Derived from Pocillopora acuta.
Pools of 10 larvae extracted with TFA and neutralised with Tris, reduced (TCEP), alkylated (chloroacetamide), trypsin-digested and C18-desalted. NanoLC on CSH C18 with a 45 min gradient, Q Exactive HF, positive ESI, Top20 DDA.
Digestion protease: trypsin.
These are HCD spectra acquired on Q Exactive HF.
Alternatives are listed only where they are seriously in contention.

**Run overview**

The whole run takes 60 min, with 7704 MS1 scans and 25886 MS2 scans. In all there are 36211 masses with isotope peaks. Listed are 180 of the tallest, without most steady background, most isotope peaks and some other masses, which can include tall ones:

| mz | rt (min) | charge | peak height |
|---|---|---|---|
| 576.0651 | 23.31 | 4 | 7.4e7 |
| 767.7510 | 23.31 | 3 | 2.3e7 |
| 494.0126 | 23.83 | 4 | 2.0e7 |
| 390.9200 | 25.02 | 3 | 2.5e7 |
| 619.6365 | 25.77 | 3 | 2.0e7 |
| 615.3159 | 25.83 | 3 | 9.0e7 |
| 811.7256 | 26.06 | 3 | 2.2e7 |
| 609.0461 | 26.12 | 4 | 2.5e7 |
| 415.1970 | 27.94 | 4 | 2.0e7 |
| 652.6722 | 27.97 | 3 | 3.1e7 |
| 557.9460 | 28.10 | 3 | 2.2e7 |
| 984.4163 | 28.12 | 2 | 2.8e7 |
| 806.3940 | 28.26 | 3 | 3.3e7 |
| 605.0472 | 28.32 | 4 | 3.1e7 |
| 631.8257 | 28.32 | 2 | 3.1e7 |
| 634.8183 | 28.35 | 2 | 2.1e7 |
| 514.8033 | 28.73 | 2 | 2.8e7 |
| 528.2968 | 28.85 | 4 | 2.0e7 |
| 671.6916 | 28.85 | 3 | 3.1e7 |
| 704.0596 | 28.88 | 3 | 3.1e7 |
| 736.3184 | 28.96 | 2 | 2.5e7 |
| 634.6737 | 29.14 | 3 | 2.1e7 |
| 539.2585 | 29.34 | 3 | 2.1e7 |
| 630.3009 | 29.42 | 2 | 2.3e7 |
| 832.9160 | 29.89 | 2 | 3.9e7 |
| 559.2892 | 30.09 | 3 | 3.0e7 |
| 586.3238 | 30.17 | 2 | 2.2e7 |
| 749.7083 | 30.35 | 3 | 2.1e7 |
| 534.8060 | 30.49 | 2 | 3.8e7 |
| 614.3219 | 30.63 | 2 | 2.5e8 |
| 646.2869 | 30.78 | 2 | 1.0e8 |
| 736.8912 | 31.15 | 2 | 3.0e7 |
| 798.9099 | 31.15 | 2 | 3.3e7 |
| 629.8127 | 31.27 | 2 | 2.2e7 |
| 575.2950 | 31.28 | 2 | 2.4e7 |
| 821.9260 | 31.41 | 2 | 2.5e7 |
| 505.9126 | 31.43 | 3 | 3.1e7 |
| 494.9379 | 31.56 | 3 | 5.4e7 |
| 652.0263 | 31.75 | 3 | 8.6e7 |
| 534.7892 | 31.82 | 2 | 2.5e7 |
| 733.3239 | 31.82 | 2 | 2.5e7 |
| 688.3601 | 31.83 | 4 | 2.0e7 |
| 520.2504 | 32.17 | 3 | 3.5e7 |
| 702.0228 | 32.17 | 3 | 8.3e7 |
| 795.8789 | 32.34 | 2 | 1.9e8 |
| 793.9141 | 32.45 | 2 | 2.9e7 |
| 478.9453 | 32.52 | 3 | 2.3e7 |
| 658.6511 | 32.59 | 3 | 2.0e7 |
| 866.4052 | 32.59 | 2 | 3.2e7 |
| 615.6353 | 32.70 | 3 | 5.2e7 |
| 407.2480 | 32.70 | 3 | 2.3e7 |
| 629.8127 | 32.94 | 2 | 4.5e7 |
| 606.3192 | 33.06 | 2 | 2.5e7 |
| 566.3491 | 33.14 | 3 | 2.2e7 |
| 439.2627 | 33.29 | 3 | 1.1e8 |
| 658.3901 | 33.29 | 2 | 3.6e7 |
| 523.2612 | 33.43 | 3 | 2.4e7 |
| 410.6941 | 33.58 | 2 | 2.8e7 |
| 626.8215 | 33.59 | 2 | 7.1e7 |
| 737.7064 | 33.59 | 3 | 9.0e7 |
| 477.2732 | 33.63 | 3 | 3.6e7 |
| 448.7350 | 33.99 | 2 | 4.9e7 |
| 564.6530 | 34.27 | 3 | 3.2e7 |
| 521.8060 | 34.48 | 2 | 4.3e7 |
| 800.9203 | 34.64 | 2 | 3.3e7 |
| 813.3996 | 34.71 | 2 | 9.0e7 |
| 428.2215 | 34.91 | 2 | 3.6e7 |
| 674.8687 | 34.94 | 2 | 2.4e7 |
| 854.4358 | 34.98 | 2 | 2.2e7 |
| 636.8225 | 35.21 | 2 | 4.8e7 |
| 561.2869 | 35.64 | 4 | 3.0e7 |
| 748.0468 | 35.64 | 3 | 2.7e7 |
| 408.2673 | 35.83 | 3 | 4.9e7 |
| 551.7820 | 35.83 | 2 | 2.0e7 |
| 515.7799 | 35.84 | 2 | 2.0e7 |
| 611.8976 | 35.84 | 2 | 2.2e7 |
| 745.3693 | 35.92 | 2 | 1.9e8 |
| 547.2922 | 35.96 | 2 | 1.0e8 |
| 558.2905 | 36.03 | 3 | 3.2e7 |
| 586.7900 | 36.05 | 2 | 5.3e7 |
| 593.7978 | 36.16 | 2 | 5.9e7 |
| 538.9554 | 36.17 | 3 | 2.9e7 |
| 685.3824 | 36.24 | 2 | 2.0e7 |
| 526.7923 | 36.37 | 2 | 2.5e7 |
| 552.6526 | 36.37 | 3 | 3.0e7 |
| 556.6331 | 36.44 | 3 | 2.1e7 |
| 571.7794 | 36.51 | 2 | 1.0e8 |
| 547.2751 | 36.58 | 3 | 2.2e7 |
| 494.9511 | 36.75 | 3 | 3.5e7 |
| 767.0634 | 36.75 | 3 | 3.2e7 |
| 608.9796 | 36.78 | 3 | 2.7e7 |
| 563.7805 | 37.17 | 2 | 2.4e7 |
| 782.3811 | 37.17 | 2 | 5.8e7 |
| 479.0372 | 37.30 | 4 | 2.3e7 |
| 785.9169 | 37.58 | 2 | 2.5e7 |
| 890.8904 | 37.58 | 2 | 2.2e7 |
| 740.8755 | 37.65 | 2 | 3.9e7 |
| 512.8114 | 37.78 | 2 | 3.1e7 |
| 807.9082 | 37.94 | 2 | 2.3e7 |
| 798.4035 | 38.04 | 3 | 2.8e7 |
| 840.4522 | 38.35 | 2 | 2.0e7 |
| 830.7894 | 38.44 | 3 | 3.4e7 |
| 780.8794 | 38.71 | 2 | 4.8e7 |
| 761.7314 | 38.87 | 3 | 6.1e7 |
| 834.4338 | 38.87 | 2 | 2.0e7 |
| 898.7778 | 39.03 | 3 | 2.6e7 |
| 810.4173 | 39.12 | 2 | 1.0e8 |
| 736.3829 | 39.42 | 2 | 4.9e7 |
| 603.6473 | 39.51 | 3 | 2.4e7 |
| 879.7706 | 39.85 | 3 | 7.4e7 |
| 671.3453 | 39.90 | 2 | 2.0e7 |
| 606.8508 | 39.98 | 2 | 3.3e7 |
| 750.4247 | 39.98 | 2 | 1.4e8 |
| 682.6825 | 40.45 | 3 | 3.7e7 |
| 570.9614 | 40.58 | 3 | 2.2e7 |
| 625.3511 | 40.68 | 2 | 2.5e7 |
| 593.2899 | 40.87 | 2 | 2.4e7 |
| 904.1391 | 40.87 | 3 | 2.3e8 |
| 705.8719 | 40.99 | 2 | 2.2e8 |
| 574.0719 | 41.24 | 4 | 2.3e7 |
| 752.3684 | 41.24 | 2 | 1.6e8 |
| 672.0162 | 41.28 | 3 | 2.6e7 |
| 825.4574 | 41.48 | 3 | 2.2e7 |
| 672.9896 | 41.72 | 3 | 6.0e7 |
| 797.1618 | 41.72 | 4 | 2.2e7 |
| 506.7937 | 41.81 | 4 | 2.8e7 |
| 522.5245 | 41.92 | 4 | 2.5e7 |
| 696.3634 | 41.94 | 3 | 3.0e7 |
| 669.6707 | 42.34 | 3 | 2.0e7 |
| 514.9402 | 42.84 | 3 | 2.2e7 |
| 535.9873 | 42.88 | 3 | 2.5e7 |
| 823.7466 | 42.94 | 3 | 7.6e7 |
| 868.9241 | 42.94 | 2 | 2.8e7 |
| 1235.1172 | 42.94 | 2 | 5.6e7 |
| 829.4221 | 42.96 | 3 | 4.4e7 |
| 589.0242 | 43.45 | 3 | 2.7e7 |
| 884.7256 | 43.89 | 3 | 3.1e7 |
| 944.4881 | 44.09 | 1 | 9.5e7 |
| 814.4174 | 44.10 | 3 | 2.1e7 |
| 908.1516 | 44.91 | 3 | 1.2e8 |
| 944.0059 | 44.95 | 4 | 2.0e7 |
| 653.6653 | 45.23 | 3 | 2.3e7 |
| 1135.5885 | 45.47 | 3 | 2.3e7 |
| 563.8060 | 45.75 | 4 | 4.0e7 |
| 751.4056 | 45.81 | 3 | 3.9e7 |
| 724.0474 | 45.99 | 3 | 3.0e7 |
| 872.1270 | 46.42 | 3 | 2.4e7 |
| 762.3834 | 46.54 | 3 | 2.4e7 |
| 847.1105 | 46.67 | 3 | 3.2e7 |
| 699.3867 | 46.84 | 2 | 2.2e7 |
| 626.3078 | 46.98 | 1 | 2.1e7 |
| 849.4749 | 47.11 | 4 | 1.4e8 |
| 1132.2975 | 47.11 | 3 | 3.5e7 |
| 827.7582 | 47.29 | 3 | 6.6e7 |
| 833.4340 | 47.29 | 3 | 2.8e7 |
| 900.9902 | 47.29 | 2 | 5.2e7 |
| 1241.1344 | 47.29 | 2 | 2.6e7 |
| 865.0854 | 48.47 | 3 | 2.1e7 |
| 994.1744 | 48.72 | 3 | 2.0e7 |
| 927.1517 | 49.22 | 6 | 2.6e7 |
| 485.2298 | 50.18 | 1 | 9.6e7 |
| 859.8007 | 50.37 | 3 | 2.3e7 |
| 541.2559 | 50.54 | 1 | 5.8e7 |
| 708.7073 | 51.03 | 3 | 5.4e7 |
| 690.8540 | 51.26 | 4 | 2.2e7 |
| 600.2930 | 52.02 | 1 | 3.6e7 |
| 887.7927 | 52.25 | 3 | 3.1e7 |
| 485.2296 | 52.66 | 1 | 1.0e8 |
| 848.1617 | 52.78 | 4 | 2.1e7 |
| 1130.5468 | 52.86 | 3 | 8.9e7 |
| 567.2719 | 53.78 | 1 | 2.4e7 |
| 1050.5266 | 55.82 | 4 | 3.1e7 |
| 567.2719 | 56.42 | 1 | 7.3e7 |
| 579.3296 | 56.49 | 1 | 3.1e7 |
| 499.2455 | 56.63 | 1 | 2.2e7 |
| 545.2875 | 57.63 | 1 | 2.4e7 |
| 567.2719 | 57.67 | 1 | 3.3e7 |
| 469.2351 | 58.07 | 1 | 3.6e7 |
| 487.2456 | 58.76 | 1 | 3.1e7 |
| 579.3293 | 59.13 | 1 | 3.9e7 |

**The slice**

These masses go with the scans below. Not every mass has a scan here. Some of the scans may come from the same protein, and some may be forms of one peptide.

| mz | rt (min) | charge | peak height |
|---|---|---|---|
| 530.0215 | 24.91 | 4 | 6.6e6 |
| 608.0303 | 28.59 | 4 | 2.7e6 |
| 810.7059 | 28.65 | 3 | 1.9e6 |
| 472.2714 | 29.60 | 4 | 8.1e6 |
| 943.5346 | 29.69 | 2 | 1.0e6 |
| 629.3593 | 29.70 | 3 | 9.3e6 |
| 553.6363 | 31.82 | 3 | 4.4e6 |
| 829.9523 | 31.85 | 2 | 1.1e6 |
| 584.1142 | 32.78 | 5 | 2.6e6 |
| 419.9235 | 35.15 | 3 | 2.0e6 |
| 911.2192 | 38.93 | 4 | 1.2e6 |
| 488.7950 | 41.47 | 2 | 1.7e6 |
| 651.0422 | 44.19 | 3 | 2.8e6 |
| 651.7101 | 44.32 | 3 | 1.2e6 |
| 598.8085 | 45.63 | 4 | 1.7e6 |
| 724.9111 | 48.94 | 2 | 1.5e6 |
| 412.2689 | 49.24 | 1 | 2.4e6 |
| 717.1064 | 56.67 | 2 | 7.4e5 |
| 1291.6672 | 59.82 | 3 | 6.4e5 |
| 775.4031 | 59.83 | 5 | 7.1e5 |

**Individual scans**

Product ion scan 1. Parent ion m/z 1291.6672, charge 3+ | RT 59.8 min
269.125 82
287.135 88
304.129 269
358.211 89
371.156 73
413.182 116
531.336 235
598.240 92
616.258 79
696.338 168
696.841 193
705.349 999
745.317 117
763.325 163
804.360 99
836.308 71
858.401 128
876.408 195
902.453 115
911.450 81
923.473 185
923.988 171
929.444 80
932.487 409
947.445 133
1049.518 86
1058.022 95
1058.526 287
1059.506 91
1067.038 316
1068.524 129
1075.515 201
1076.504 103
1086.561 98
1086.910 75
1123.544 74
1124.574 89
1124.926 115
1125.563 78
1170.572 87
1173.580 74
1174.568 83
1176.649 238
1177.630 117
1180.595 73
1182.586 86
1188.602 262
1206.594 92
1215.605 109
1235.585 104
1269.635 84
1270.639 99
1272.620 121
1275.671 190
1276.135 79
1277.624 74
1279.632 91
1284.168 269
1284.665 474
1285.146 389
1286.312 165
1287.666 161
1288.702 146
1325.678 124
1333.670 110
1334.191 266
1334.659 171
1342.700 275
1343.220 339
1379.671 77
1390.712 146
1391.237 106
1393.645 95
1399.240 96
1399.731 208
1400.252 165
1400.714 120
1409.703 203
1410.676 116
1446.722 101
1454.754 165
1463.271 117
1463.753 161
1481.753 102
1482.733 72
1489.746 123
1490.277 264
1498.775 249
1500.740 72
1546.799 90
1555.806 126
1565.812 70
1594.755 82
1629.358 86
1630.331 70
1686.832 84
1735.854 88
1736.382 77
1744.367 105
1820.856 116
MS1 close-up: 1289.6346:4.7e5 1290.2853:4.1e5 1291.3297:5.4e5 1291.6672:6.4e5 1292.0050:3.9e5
Identified fragments:
mz,ion
531.336,y(4)
1409.703,y(12)
705.349,y(12)++
932.487,y(16)++
1067.038,y(19)++
1342.700,y(24)++
1399.240,y(25)++
1463.271,y(26)++
1498.775,y(27)++
287.135,b(4)
616.258,b(7)
763.325,b(8)
876.408,b(9)
947.445,b(10)
1075.515,b(11)
1188.602,b(12)
1287.666,b(13)
1277.624,y(10)-H2O
1334.659,y(11)-H2O
696.338,y(12)-H2O++
696.841,y(12)-NH3++
923.473,y(16)-H2O++
923.988,y(16)-NH3++
1058.022,y(19)-H2O++
1058.526,y(19)-NH3++
1284.168,y(23)-H2O++
1284.665,y(23)-NH3++
1334.191,y(24)-NH3++
1390.712,y(25)-NH3++
1454.754,y(26)-NH3++
1490.277,y(27)-NH3++
1546.799,y(28)-NH3++
269.125,b(4)-H2O
598.240,b(7)-H2O
745.317,b(8)-H2O
858.401,b(9)-H2O
929.444,b(10)-H2O
1170.572,b(12)-H2O
1269.635,b(13)-H2O
1270.639,b(13)-NH3
1399.731,y(25)++ M+1
Interpretation: AGSAVDDFIAQLVPLLEPGDIIIDGGNSEYRDSIRR via the M+1 peak 90%
Source protein: 6-phosphogluconate dehydrogenase, decarboxylating (PMEA_00016670, A0AAU9VSZ5, Pocillopora meandrina)

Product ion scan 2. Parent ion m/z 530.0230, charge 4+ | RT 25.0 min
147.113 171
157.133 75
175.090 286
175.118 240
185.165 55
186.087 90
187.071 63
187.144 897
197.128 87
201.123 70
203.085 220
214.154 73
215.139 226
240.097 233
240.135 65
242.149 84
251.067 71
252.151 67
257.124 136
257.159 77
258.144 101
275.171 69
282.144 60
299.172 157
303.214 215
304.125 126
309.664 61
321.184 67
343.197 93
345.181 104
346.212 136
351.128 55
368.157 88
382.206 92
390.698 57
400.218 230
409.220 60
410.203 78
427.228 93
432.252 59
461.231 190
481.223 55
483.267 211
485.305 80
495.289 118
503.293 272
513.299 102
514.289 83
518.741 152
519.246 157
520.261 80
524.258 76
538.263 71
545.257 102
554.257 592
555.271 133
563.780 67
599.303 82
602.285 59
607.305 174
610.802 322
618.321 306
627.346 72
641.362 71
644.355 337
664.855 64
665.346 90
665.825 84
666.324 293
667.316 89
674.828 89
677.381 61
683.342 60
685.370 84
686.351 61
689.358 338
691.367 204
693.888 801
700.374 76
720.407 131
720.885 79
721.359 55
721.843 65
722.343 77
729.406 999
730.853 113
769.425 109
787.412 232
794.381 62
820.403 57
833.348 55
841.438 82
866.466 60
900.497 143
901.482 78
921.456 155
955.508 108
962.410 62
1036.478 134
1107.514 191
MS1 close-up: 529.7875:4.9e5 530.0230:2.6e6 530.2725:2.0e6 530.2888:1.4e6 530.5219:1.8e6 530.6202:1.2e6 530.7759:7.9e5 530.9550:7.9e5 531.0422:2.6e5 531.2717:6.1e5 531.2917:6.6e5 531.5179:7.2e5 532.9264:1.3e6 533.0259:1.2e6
Identified fragments:
mz,ion
147.113,y(1)
275.171,y(2)
346.212,y(3)
483.267,y(4)
691.367,y(6)
820.403,y(7)
921.456,y(8)
461.231,y(8)++
1036.478,y(9)
518.741,y(9)++
1107.514,y(10)
554.257,y(10)++
610.802,y(11)++
674.828,y(12)++
215.139,b(2)
343.197,b(3)
400.218,b(4)
513.299,b(5)
641.362,b(6)
769.425,b(7)
257.159,y(2)-H2O
258.144,y(2)-NH3
545.257,y(10)-H2O++
602.285,y(11)-NH3++
665.825,y(12)-H2O++
666.324,y(12)-NH3++
794.381,y(14)-NH3++
197.128,b(2)-H2O
382.206,b(4)-H2O
495.289,b(5)-H2O
187.144,a(2)
485.305,a(5)
299.172,internal IQG
368.157,internal TEH
427.228,internal QGLQ
519.246,y(9)++ M+1
Interpretation: TIQGLQQQIADTEHAHAQK 99%
Source protein: Rootletin-like coiled-coil domain-containing protein (pdam_00009995, A0A3M6V0K0, Pocillopora damicornis)

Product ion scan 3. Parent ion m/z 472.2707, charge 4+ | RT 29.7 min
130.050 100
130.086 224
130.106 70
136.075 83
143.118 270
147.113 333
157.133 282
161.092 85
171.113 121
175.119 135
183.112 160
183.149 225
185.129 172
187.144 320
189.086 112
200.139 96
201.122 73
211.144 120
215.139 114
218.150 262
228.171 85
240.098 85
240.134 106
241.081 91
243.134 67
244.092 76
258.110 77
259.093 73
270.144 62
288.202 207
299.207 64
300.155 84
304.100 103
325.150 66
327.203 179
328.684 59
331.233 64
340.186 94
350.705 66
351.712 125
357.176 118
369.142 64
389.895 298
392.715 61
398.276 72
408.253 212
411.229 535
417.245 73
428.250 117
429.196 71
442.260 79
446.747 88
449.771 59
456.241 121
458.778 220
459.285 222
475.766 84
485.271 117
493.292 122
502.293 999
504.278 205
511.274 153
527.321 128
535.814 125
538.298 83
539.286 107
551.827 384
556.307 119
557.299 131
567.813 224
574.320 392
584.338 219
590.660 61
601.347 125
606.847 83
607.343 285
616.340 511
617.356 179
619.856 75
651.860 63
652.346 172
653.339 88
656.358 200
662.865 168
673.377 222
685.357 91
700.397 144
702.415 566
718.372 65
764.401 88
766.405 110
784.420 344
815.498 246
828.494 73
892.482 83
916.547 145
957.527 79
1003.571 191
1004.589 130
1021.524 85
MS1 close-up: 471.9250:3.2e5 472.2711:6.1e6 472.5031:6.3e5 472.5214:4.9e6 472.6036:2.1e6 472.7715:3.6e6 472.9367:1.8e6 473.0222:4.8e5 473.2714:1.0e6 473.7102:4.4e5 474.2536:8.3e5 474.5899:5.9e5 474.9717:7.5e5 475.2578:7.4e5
Identified fragments:
mz,ion
147.113,y(1)
218.150,y(2)
331.233,y(3)
574.320,y(5)
702.415,y(6)
351.712,y(6)++
815.498,y(7)
408.253,y(7)++
916.547,y(8)
458.778,y(8)++
1003.571,y(9)
502.293,y(9)++
551.827,y(10)++
228.171,b(2)
398.276,b(4)
527.321,b(5)
656.358,b(6)
328.684,b(6)++
784.420,b(7)
392.715,b(7)++
130.086,y(1)-NH3
200.139,y(2)-H2O
201.122,y(2)-NH3
556.307,y(5)-H2O
557.299,y(5)-NH3
449.771,y(8)-H2O++
493.292,y(9)-H2O++
606.847,y(11)-H2O++
607.343,y(11)-NH3++
211.144,b(2)-NH3
766.405,b(7)-H2O
143.118,internal GL-CO
157.133,internal LA-CO
161.092,internal ST-CO
171.113,internal GL
185.129,internal LA
187.144,internal TL-CO
189.086,internal ST
215.139,internal TL
240.098,internal EQ-H2O
241.081,internal EE-H2O
243.134,internal LE
244.092,internal DQ
258.110,internal EQ
259.093,internal EE
299.207,internal KGL
300.155,internal GLE
357.176,internal EQV
428.250,internal KGLE
429.196,internal GLEE
485.271,internal LKDQ
Interpretation: VKGLEEQVSTLKDQLAK 99%
Source protein: Rootletin-like coiled-coil domain-containing protein (pdam_00009995, A0A3M6V0K0, Pocillopora damicornis)

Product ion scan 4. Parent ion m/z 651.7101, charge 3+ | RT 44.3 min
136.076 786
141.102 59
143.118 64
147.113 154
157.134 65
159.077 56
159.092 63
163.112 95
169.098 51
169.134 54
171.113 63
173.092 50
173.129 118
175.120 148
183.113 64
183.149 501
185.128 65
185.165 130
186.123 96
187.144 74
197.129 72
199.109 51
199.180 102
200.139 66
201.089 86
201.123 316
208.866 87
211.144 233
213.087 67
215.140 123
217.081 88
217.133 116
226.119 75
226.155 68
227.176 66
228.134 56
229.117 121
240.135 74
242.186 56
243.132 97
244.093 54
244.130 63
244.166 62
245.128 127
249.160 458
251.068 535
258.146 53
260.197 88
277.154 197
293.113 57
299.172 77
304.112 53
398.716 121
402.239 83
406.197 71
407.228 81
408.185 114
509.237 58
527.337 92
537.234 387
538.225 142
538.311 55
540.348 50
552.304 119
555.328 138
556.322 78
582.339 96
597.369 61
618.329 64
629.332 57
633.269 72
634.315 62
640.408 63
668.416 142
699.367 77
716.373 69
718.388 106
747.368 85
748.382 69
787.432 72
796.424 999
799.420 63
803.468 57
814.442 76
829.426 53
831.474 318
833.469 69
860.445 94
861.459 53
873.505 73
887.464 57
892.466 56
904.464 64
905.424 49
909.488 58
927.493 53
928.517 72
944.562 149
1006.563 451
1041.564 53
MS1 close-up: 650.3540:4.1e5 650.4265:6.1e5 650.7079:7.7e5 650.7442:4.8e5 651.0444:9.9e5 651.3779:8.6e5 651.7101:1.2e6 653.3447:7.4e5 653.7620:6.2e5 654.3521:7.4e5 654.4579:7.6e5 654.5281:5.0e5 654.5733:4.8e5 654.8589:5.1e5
Identified fragments:
mz,ion
147.113,y(1)
260.197,y(2)
552.304,y(4)
699.367,y(5)
796.424,y(6)
398.716,y(6)++
1006.563,y(8)
277.154,b(2)
718.388,b(7)
831.474,b(8)
944.562,b(9)
242.186,y(2)-H2O
814.442,b(8)-NH3
249.160,a(2)
299.172,internal QGL
406.197,internal YEI
537.234,internal PFYE
618.329,internal PIPFY
747.368,internal PIPFYE
136.076,immonium Y
Interpretation: YLAGKQGLIPIPFYEIK via the M+3 peak 99%
Source protein: Sodium/potassium-transporting ATPase subunit beta (pdam_00001774, A0A3M6TNE4, Pocillopora damicornis)

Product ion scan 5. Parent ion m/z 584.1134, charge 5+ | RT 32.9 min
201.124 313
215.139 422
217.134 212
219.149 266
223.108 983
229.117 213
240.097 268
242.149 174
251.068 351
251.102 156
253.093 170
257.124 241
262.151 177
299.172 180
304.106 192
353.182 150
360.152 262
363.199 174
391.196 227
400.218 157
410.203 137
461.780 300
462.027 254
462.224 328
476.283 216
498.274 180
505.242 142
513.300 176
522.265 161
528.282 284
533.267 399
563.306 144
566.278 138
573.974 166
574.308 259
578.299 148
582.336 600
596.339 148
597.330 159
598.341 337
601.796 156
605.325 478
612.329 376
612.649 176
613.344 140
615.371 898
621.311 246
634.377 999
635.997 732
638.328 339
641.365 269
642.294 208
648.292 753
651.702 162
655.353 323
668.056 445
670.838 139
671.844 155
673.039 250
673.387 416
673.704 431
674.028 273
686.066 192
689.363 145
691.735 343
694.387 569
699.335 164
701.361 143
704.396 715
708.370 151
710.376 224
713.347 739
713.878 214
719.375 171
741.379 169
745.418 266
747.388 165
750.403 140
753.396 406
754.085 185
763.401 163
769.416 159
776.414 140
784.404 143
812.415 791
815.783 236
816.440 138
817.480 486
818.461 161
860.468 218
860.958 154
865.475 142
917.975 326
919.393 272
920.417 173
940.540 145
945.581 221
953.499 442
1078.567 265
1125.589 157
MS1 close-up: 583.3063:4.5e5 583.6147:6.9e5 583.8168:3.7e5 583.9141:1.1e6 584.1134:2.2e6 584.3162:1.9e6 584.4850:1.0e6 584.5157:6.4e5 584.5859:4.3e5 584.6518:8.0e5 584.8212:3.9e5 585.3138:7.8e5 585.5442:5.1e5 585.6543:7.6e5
Identified fragments:
mz,ion
262.151,y(2)
363.199,y(3)
476.283,y(4)
605.325,y(5)
704.396,y(6)
817.480,y(7)
945.581,y(8)
745.418,y(13)++
860.468,y(15)++
573.974,y(15)+++
917.975,y(16)++
612.329,y(16)+++
953.499,y(17)++
635.997,y(17)+++
673.704,y(18)+++
215.139,b(2)
400.218,b(4)
513.300,b(5)
641.365,b(6)
769.416,b(7)
299.172,internal IQG
574.308,y(15)+++ M+1
Interpretation: TIQGLQQQIADTEHAHAQKLVELTSR via the M+1 peak 98%
Source protein: Rootletin-like coiled-coil domain-containing protein (pdam_00009995, A0A3M6V0K0, Pocillopora damicornis)

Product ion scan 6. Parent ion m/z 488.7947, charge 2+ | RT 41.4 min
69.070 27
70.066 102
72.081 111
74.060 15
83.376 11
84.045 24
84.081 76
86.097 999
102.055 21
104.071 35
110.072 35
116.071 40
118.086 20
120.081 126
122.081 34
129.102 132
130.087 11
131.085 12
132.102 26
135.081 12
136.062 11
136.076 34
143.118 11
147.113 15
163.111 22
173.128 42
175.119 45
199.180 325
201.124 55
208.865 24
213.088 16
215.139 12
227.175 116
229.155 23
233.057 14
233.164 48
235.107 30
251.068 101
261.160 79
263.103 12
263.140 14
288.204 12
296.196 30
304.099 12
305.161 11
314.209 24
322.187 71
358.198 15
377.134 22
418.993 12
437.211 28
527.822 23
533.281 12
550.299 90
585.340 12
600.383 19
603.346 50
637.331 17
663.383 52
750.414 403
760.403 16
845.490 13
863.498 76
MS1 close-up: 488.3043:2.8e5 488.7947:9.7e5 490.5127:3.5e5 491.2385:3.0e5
Identified fragments:
mz,ion
322.187,y(2)
437.211,y(3)
550.299,y(4)
663.383,y(5)
750.414,y(6)
863.498,y(7)
227.175,b(2)
314.209,b(3)
305.161,y(2)-NH3
845.490,y(7)-H2O
296.196,b(3)-H2O
199.180,a(2)
173.128,internal LS-CO
201.124,internal LS
86.097,immonium L/I
120.081,immonium F
Interpretation: ILSLIDRF 99%
Source protein: Beta-catenin-like protein 1 (pdam_00004681, A0A3M6UC99, Pocillopora damicornis)

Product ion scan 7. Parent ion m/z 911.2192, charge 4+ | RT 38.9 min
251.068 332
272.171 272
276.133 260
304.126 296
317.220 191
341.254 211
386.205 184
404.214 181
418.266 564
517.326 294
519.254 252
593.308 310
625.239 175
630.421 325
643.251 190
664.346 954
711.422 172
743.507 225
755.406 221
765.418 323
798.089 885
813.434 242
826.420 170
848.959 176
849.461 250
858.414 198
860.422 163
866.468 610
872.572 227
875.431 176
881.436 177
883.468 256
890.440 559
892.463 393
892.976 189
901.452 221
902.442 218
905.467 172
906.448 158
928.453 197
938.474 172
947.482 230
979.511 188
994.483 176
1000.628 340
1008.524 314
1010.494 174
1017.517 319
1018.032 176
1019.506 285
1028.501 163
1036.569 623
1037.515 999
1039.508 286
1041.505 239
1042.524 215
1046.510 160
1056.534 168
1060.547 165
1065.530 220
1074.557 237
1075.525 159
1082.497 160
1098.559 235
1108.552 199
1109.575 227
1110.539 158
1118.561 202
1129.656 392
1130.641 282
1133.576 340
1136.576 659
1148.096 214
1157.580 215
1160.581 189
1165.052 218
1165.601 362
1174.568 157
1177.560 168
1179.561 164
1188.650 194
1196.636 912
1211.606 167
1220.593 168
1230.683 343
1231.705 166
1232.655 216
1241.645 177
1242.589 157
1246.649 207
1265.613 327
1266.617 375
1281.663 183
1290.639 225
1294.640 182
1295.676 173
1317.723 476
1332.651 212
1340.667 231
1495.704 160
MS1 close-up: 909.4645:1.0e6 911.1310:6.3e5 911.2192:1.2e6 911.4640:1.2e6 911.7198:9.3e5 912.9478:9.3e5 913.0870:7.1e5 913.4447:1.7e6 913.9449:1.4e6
Identified fragments:
mz,ion
404.214,y(3)
765.418,y(6)
866.468,y(7)
1036.569,y(9)
1165.601,y(10)
1294.640,y(11)
1495.704,y(13)
1157.580,y(31)+++
711.422,b(7)
813.434,b(15)++
848.959,b(16)++
892.463,b(17)++
1017.517,b(19)++
826.420,b(23)+++
1042.524,b(29)+++
386.205,y(3)-H2O
1174.568,y(21)-NH3++
1317.723,b(13)-NH3
883.468,b(17)-H2O++
1008.524,b(19)-H2O++
849.461,b(16)++ M+1
Interpretation: NGNKVVVKPFPPGQYASYSLSNEEGLTTFIEQK 90%
Source protein: Asparagine synthetase [glutamine-hydrolyzing] (pdam_00012679, A0A3M6U0R0, Pocillopora damicornis)

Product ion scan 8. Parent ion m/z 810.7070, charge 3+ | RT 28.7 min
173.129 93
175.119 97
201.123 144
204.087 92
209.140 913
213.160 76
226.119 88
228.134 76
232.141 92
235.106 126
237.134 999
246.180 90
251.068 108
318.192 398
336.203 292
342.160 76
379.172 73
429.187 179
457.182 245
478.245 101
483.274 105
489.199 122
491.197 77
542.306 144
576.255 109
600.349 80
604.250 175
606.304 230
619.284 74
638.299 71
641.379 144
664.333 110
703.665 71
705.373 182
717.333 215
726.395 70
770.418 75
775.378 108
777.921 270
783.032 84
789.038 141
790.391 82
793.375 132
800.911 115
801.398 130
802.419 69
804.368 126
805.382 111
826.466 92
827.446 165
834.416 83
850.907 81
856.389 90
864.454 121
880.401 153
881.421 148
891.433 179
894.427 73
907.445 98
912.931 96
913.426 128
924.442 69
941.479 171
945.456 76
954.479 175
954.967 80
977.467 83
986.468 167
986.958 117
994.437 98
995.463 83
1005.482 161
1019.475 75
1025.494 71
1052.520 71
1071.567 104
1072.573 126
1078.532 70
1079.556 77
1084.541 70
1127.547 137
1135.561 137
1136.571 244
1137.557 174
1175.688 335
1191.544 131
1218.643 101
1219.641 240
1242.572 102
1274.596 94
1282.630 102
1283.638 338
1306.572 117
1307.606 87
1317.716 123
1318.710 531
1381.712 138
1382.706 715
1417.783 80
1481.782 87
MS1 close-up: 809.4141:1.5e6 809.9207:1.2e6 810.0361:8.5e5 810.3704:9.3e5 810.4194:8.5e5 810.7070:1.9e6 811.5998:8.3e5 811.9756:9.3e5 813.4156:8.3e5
Identified fragments:
mz,ion
175.119,y(1)
232.141,y(2)
379.172,y(3)
478.245,y(4)
606.304,y(5)
705.373,y(6)
834.416,y(7)
891.433,y(8)
1005.482,y(9)
1191.544,y(11)
1306.572,y(12)
856.389,y(15)++
912.931,y(16)++
986.468,y(17)++
703.665,y(18)+++
457.182,b(4)
604.250,b(5)
717.333,b(6)
880.401,b(7)
994.437,b(8)
619.284,b(10)++
542.306,y(5)-CH4SO
770.418,y(7)-CH4SO
941.479,y(9)-CH4SO
1127.547,y(11)-CH4SO
1242.572,y(12)-CH4SO
977.467,y(17)-H2O++
235.106,a(2)
429.187,a(4)
576.255,a(5)
804.368,precursor-NH3+++
913.426,y(16)++ M+1
Interpretation: DFGHFLYNKDGENGEVQVM[+15.9949]GR via the M+2 peak 99%
Source protein: Sodium/potassium-transporting ATPase subunit beta (pdam_00001774, A0A3M6TNE4, Pocillopora damicornis)

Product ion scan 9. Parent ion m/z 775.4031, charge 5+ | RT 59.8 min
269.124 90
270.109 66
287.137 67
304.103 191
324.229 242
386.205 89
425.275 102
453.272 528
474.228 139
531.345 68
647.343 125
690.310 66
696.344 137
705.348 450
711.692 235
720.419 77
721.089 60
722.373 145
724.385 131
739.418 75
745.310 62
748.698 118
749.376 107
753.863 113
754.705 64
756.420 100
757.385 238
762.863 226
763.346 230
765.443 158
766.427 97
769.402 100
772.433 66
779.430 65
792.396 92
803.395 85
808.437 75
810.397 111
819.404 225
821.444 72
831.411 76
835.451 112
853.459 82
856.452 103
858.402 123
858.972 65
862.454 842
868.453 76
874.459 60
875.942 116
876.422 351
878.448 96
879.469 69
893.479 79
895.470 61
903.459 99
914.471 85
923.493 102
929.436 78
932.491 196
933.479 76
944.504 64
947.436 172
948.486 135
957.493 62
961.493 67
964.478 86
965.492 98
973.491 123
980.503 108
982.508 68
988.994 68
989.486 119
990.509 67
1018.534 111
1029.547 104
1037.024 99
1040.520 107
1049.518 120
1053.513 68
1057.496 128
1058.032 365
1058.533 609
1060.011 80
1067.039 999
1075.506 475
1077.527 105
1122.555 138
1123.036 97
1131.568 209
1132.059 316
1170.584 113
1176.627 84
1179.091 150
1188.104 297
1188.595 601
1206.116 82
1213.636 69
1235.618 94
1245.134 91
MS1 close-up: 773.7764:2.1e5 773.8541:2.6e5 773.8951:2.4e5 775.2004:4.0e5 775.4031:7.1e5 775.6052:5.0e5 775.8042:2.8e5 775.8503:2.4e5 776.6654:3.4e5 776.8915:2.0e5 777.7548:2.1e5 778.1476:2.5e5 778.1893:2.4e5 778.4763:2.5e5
Identified fragments:
mz,ion
531.345,y(4)
705.348,y(12)++
762.863,y(13)++
819.404,y(14)++
875.942,y(15)++
932.491,y(16)++
1067.039,y(19)++
711.692,y(19)+++
1131.568,y(20)++
754.705,y(20)+++
1188.104,y(21)++
792.396,y(21)+++
862.454,y(23)+++
895.470,y(24)+++
287.137,b(4)
386.205,b(5)
876.422,b(9)
947.436,b(10)
1075.506,b(11)
1188.595,b(12)
948.486,y(7)-NH3
1077.527,y(8)-NH3
696.344,y(12)-H2O++
753.863,y(13)-H2O++
810.397,y(14)-H2O++
923.493,y(16)-H2O++
1058.032,y(19)-H2O++
1058.533,y(19)-NH3++
1122.555,y(20)-H2O++
1123.036,y(20)-NH3++
1179.091,y(21)-H2O++
1235.618,y(22)-H2O++
269.124,b(4)-H2O
745.310,b(8)-H2O
858.402,b(9)-H2O
929.436,b(10)-H2O
1057.496,b(11)-H2O
1170.584,b(12)-H2O
270.109,internal PGD
324.229,internal PLL
453.272,internal PLLE
Interpretation: AGSAVDDFIAQLVPLLEPGDIIIDGGNSEYRDSIRR via the M+1 peak 90%
Source protein: 6-phosphogluconate dehydrogenase, decarboxylating (PMEA_00016670, A0AAU9VSZ5, Pocillopora meandrina)

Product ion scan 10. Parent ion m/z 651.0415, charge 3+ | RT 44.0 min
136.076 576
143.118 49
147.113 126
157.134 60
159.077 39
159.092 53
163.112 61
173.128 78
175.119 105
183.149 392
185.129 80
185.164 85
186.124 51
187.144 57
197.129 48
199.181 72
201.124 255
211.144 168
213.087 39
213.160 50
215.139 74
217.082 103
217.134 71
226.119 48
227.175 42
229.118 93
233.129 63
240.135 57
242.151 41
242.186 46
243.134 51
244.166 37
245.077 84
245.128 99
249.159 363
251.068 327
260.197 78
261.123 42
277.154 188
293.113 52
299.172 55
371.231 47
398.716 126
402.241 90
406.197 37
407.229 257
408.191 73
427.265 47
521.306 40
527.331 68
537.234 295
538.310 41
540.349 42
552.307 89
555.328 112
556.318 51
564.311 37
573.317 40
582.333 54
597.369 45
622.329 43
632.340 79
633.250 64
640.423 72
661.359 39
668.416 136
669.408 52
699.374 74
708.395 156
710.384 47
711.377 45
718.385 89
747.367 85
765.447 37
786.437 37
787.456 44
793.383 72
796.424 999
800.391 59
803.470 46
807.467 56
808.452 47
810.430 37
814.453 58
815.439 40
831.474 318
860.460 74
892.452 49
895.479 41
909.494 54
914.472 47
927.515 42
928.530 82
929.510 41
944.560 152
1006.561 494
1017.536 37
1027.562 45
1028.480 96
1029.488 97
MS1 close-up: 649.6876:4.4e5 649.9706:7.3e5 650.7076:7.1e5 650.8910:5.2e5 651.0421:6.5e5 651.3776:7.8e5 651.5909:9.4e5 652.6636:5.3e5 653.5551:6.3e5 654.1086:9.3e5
Identified fragments:
mz,ion
147.113,y(1)
260.197,y(2)
552.307,y(4)
699.374,y(5)
796.424,y(6)
398.716,y(6)++
909.494,y(7)
1006.561,y(8)
277.154,b(2)
661.359,b(6)
718.385,b(7)
831.474,b(8)
944.560,b(9)
521.306,b(10)++
242.186,y(2)-H2O
371.231,y(3)-H2O
814.453,b(8)-NH3
407.229,b(8)-H2O++
927.515,b(9)-NH3
249.159,a(2)
157.134,internal LA-CO
183.149,internal IP-CO
185.129,internal LA
186.124,internal GK
199.181,internal LI-CO
211.144,internal IP
215.139,internal EI-CO
217.134,internal PF-CO
227.175,internal LI
242.151,internal LAG
243.134,internal EI
245.128,internal PF
293.113,internal YE
299.172,internal QGL
406.197,internal YEI
408.191,internal PFY
427.265,internal KQGL
537.234,internal PFYE
747.367,internal PIPFYE
136.076,immonium Y
Interpretation: YLAGKQGLIPIPFYEIK via the M+1 peak 99%
Source protein: Sodium/potassium-transporting ATPase subunit beta (pdam_00001774, A0A3M6TNE4, Pocillopora damicornis)

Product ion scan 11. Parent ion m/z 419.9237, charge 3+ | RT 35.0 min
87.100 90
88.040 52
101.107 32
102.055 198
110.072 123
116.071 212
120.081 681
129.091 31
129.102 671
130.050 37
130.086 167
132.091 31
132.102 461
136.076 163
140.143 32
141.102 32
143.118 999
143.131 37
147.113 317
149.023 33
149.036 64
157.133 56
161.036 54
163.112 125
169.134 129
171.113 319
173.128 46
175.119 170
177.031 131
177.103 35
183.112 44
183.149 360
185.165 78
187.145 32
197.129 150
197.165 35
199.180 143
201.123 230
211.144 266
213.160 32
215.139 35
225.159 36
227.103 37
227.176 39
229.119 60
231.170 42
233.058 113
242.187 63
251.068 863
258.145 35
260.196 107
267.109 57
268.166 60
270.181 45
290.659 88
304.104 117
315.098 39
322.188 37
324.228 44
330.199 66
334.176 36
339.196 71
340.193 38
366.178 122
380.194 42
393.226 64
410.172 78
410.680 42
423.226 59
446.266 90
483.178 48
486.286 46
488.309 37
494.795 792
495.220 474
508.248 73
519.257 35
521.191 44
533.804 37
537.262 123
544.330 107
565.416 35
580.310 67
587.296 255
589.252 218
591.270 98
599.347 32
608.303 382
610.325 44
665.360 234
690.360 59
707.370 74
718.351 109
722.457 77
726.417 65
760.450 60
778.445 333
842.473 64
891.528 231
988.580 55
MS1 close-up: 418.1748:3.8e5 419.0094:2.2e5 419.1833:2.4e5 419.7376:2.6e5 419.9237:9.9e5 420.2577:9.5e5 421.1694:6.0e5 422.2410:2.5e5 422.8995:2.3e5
Identified fragments:
mz,ion
147.113,y(1)
423.226,y(3)
537.262,y(4)
665.360,y(5)
778.445,y(6)
891.528,y(7)
446.266,y(7)++
988.580,y(8)
494.795,y(8)++
330.199,y(8)+++
544.330,y(9)++
171.113,b(2)
270.181,b(3)
129.102,y(1)-H2O
130.086,y(1)-NH3
258.145,y(2)-H2O
519.257,y(4)-H2O
486.286,y(8)-NH3++
143.118,a(2)
242.187,a(3)
324.228,internal PLI
101.107,immonium K
102.055,immonium E
120.081,immonium F
Interpretation: GLVPLIKNFEK 99%
Source protein: Asparagine synthetase [glutamine-hydrolyzing] (pdam_00012679, A0A3M6U0R0, Pocillopora damicornis)

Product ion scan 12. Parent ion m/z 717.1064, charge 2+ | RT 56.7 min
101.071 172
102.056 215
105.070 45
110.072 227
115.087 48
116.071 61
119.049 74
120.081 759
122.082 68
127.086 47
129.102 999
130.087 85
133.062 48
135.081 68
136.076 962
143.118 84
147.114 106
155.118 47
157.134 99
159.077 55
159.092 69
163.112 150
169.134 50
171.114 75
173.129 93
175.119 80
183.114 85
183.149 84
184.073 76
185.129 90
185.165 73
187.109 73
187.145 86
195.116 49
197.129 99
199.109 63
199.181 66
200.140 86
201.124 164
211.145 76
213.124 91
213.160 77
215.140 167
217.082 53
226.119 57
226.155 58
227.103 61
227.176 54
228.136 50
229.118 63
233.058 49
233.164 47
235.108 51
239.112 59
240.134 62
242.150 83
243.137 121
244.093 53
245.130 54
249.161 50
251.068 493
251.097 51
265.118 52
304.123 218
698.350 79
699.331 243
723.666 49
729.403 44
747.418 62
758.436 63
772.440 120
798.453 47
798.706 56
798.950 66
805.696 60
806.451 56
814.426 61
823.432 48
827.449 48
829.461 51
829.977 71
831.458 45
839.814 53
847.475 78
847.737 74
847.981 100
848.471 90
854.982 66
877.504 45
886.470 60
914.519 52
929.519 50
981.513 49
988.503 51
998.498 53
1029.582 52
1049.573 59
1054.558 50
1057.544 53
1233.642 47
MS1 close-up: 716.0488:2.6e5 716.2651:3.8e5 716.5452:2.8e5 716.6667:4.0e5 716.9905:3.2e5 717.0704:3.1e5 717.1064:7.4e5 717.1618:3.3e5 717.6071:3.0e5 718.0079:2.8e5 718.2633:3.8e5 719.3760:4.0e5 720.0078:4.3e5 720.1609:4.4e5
Identified fragments: no ion series assigned
Interpretation: unidentified

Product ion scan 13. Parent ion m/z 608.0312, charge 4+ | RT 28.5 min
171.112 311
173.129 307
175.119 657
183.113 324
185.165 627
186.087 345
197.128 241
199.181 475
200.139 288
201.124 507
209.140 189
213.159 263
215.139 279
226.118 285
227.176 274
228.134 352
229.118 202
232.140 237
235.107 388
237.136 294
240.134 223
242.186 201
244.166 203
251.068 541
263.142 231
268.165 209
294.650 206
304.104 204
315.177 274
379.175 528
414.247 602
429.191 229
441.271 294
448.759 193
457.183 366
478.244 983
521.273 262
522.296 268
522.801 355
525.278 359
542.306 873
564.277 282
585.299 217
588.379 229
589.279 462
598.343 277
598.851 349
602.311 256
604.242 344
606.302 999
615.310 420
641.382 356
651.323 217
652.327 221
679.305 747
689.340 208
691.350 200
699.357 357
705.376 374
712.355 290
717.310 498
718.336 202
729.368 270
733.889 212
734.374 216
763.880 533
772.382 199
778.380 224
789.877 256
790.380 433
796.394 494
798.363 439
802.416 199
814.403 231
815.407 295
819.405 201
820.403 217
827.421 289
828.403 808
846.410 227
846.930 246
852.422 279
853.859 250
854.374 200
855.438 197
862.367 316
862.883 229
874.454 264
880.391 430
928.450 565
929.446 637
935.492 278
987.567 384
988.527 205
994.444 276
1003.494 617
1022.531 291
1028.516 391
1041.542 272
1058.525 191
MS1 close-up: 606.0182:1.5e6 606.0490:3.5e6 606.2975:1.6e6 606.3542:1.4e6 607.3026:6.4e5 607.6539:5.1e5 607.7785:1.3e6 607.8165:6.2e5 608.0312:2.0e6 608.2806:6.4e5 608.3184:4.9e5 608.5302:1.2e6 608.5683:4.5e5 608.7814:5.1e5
Identified fragments:
mz,ion
175.119,y(1)
232.140,y(2)
379.175,y(3)
478.244,y(4)
606.302,y(5)
705.376,y(6)
457.183,b(4)
604.242,b(5)
880.391,b(7)
994.444,b(8)
862.367,b(15)++
315.177,y(3)-CH4SO
414.247,y(4)-CH4SO
542.306,y(5)-CH4SO
589.279,y(5)-NH3
853.859,b(15)-NH3++
235.107,a(2)
429.191,a(4)
Interpretation: DFGHFLYNKDGENGEVQVM[+15.9949]GR via the M+1 peak 95%
Source protein: Sodium/potassium-transporting ATPase subunit beta (pdam_00001774, A0A3M6TNE4, Pocillopora damicornis)

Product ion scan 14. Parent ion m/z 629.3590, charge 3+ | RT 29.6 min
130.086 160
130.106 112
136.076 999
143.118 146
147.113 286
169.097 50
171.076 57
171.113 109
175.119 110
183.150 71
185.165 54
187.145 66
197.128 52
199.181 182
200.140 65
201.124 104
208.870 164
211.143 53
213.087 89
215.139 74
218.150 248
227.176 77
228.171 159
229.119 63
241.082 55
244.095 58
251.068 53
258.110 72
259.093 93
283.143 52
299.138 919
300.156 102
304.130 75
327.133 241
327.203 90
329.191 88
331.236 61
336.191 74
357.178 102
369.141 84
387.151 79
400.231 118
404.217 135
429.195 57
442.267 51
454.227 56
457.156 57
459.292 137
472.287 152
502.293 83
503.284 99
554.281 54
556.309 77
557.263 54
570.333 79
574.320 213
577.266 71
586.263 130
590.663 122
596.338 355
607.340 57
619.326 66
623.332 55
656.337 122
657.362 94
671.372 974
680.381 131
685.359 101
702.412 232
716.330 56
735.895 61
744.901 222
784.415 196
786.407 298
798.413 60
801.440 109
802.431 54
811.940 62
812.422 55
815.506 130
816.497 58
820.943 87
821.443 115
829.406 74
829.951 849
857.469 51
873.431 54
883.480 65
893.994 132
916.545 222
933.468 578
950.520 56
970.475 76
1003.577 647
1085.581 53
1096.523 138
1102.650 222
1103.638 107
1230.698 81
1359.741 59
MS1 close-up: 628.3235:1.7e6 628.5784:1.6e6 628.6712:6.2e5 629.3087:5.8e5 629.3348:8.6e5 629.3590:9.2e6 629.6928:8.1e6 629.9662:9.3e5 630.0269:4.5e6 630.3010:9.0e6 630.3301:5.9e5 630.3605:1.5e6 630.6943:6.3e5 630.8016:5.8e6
The same neutral mass as scan 3, at another charge and at about the same time. Shared peaks include scan 3's y(2), y(3), y(5), y(6), y(7), y(8), y(9) and y(9)++.
Identified fragments:
mz,ion
147.113,y(1)
218.150,y(2)
331.236,y(3)
459.292,y(4)
574.320,y(5)
702.412,y(6)
815.506,y(7)
916.545,y(8)
1003.577,y(9)
502.293,y(9)++
1102.650,y(10)
1230.698,y(11)
1359.741,y(12)
680.381,y(12)++
744.901,y(13)++
801.440,y(14)++
829.951,y(15)++
893.994,y(16)++
596.338,y(16)+++
228.171,b(2)
784.415,b(7)
883.480,b(8)
130.086,y(1)-NH3
200.140,y(2)-H2O
201.124,y(2)-NH3
442.267,y(4)-NH3
556.309,y(5)-H2O
607.340,y(11)-NH3++
671.372,y(12)-H2O++
735.895,y(13)-H2O++
820.943,y(15)-H2O++
821.443,y(15)-NH3++
211.143,b(2)-NH3
143.118,internal GL-CO
171.113,internal GL
187.145,internal TL-CO
197.128,internal TL-H2O
215.139,internal TL
241.082,internal EE-H2O
258.110,internal EQ
259.093,internal EE
300.156,internal GLE
357.178,internal EQV
369.141,internal EEQ-H2O
387.151,internal EEQ
429.195,internal GLEE
Interpretation: VKGLEEQVSTLKDQLAK 99%
Source protein: Rootletin-like coiled-coil domain-containing protein (pdam_00009995, A0A3M6V0K0, Pocillopora damicornis)

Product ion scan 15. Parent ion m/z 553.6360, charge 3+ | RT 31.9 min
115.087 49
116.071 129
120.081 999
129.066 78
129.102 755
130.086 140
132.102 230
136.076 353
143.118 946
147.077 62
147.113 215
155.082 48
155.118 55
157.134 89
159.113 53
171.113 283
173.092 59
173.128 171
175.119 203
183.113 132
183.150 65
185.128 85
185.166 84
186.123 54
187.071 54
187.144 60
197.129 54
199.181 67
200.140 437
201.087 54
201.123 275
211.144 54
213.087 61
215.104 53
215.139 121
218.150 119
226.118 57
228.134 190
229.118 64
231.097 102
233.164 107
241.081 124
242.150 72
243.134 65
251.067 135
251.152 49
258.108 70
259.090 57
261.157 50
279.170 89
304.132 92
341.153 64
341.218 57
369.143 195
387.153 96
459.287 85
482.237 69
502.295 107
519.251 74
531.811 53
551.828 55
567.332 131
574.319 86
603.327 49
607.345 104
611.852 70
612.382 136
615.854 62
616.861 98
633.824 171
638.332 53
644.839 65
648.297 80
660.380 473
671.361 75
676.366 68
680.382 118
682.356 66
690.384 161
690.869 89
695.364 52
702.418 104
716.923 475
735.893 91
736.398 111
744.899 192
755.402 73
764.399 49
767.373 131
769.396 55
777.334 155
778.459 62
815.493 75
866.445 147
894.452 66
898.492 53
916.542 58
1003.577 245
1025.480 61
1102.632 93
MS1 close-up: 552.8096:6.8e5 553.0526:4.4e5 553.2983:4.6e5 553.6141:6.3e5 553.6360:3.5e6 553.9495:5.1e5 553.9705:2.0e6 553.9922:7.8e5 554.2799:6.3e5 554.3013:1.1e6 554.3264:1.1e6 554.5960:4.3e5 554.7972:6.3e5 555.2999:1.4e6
Relative to scan 3, this peptide measures about 227.17 Da lighter. The peaks in common include scan 3's y(2), y(5), y(6), y(7), y(8), y(9), y(9)++ and y(10)++. Shifted by that mass: that scan's b(4) to 171.113 (b(2) here).
Identified fragments:
mz,ion
147.113,y(1)
218.150,y(2)
459.287,y(4)
574.319,y(5)
702.418,y(6)
815.493,y(7)
916.542,y(8)
1003.577,y(9)
502.295,y(9)++
1102.632,y(10)
551.828,y(10)++
615.854,y(11)++
680.382,y(12)++
744.899,y(13)++
171.113,b(2)
129.102,y(1)-H2O
130.086,y(1)-NH3
200.140,y(2)-H2O
201.123,y(2)-NH3
607.345,y(11)-NH3++
671.361,y(12)-H2O++
735.893,y(13)-H2O++
736.398,y(13)-NH3++
143.118,a(2)
369.143,internal EEQ-H2O
387.153,internal EEQ
Interpretation: GLEEQVSTLKDQLAK 99%
Source protein: Rootletin-like coiled-coil domain-containing protein (pdam_00009995, A0A3M6V0K0, Pocillopora damicornis)

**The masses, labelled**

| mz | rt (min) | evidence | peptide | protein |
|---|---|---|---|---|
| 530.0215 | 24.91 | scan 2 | TIQGLQQQIADTEHAHAQK | Rootletin-like coiled-coil domain-containing protein (A0A3M6V0K0) |
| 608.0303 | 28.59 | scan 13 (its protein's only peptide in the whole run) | DFGHFLYNKDGENGEVQVM[+15.9949]GR via the M+1 peak | Sodium/potassium-transporting ATPase subunit beta (A0A3M6TNE4) (rests on one peptide) |
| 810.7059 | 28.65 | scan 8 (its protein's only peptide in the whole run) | DFGHFLYNKDGENGEVQVM[+15.9949]GR via the M+2 peak | Sodium/potassium-transporting ATPase subunit beta (A0A3M6TNE4) (rests on one peptide) |
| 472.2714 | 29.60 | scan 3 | VKGLEEQVSTLKDQLAK | Rootletin-like coiled-coil domain-containing protein (A0A3M6V0K0) |
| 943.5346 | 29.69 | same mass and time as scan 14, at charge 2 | VKGLEEQVSTLKDQLAK | Rootletin-like coiled-coil domain-containing protein (A0A3M6V0K0) |
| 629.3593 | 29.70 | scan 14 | VKGLEEQVSTLKDQLAK | Rootletin-like coiled-coil domain-containing protein (A0A3M6V0K0) |
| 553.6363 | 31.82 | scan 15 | GLEEQVSTLKDQLAK | Rootletin-like coiled-coil domain-containing protein (A0A3M6V0K0) |
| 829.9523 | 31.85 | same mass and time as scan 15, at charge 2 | GLEEQVSTLKDQLAK | Rootletin-like coiled-coil domain-containing protein (A0A3M6V0K0) |
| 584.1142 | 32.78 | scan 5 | TIQGLQQQIADTEHAHAQKLVELTSR via the M+1 peak | Rootletin-like coiled-coil domain-containing protein (A0A3M6V0K0) |
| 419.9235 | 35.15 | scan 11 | GLVPLIKNFEK | Asparagine synthetase [glutamine-hydrolyzing] (A0A3M6U0R0) |
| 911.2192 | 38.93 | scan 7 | NGNKVVVKPFPPGQYASYSLSNEEGLTTFIEQK | Asparagine synthetase [glutamine-hydrolyzing] (A0A3M6U0R0) |
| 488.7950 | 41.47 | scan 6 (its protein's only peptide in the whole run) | ILSLIDRF | Beta-catenin-like protein 1 (A0A3M6UC99) (rests on one peptide) |
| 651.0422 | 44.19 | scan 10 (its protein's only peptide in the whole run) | YLAGKQGLIPIPFYEIK via the M+1 peak | Sodium/potassium-transporting ATPase subunit beta (A0A3M6TNE4) (rests on one peptide) |
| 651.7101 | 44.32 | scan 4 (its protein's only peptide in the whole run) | YLAGKQGLIPIPFYEIK via the M+3 peak | Sodium/potassium-transporting ATPase subunit beta (A0A3M6TNE4) (rests on one peptide) |
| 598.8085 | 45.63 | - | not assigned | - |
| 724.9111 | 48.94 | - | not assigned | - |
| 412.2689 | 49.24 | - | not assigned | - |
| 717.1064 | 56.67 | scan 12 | not assigned | - |
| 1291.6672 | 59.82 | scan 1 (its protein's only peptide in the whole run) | AGSAVDDFIAQLVPLLEPGDIIIDGGNSEYRDSIRR via the M+1 peak | 6-phosphogluconate dehydrogenase, decarboxylating (A0AAU9VSZ5) (rests on one peptide) |
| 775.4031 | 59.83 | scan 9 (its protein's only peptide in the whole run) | AGSAVDDFIAQLVPLLEPGDIIIDGGNSEYRDSIRR via the M+1 peak | 6-phosphogluconate dehydrogenase, decarboxylating (A0AAU9VSZ5) (rests on one peptide) |

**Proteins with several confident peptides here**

- Scans 2, 3, 5, 14 and 15: 4 peptides of Rootletin-like coiled-coil domain-containing protein (pdam_00009995, A0A3M6V0K0, Pocillopora damicornis). These scans cover residues 1952-1977 and 2011-2027 of its 2148 residues.
- Scans 4, 8, 10 and 13: 2 peptides of Sodium/potassium-transporting ATPase subunit beta (pdam_00001774, A0A3M6TNE4, Pocillopora damicornis). These scans cover residues 23-43 and 89-105 of its 284 residues.
- Scans 7 and 11: 2 peptides of Asparagine synthetase [glutamine-hydrolyzing] (pdam_00012679, A0A3M6U0R0, Pocillopora damicornis). These scans cover residues 165-208 of its 558 residues.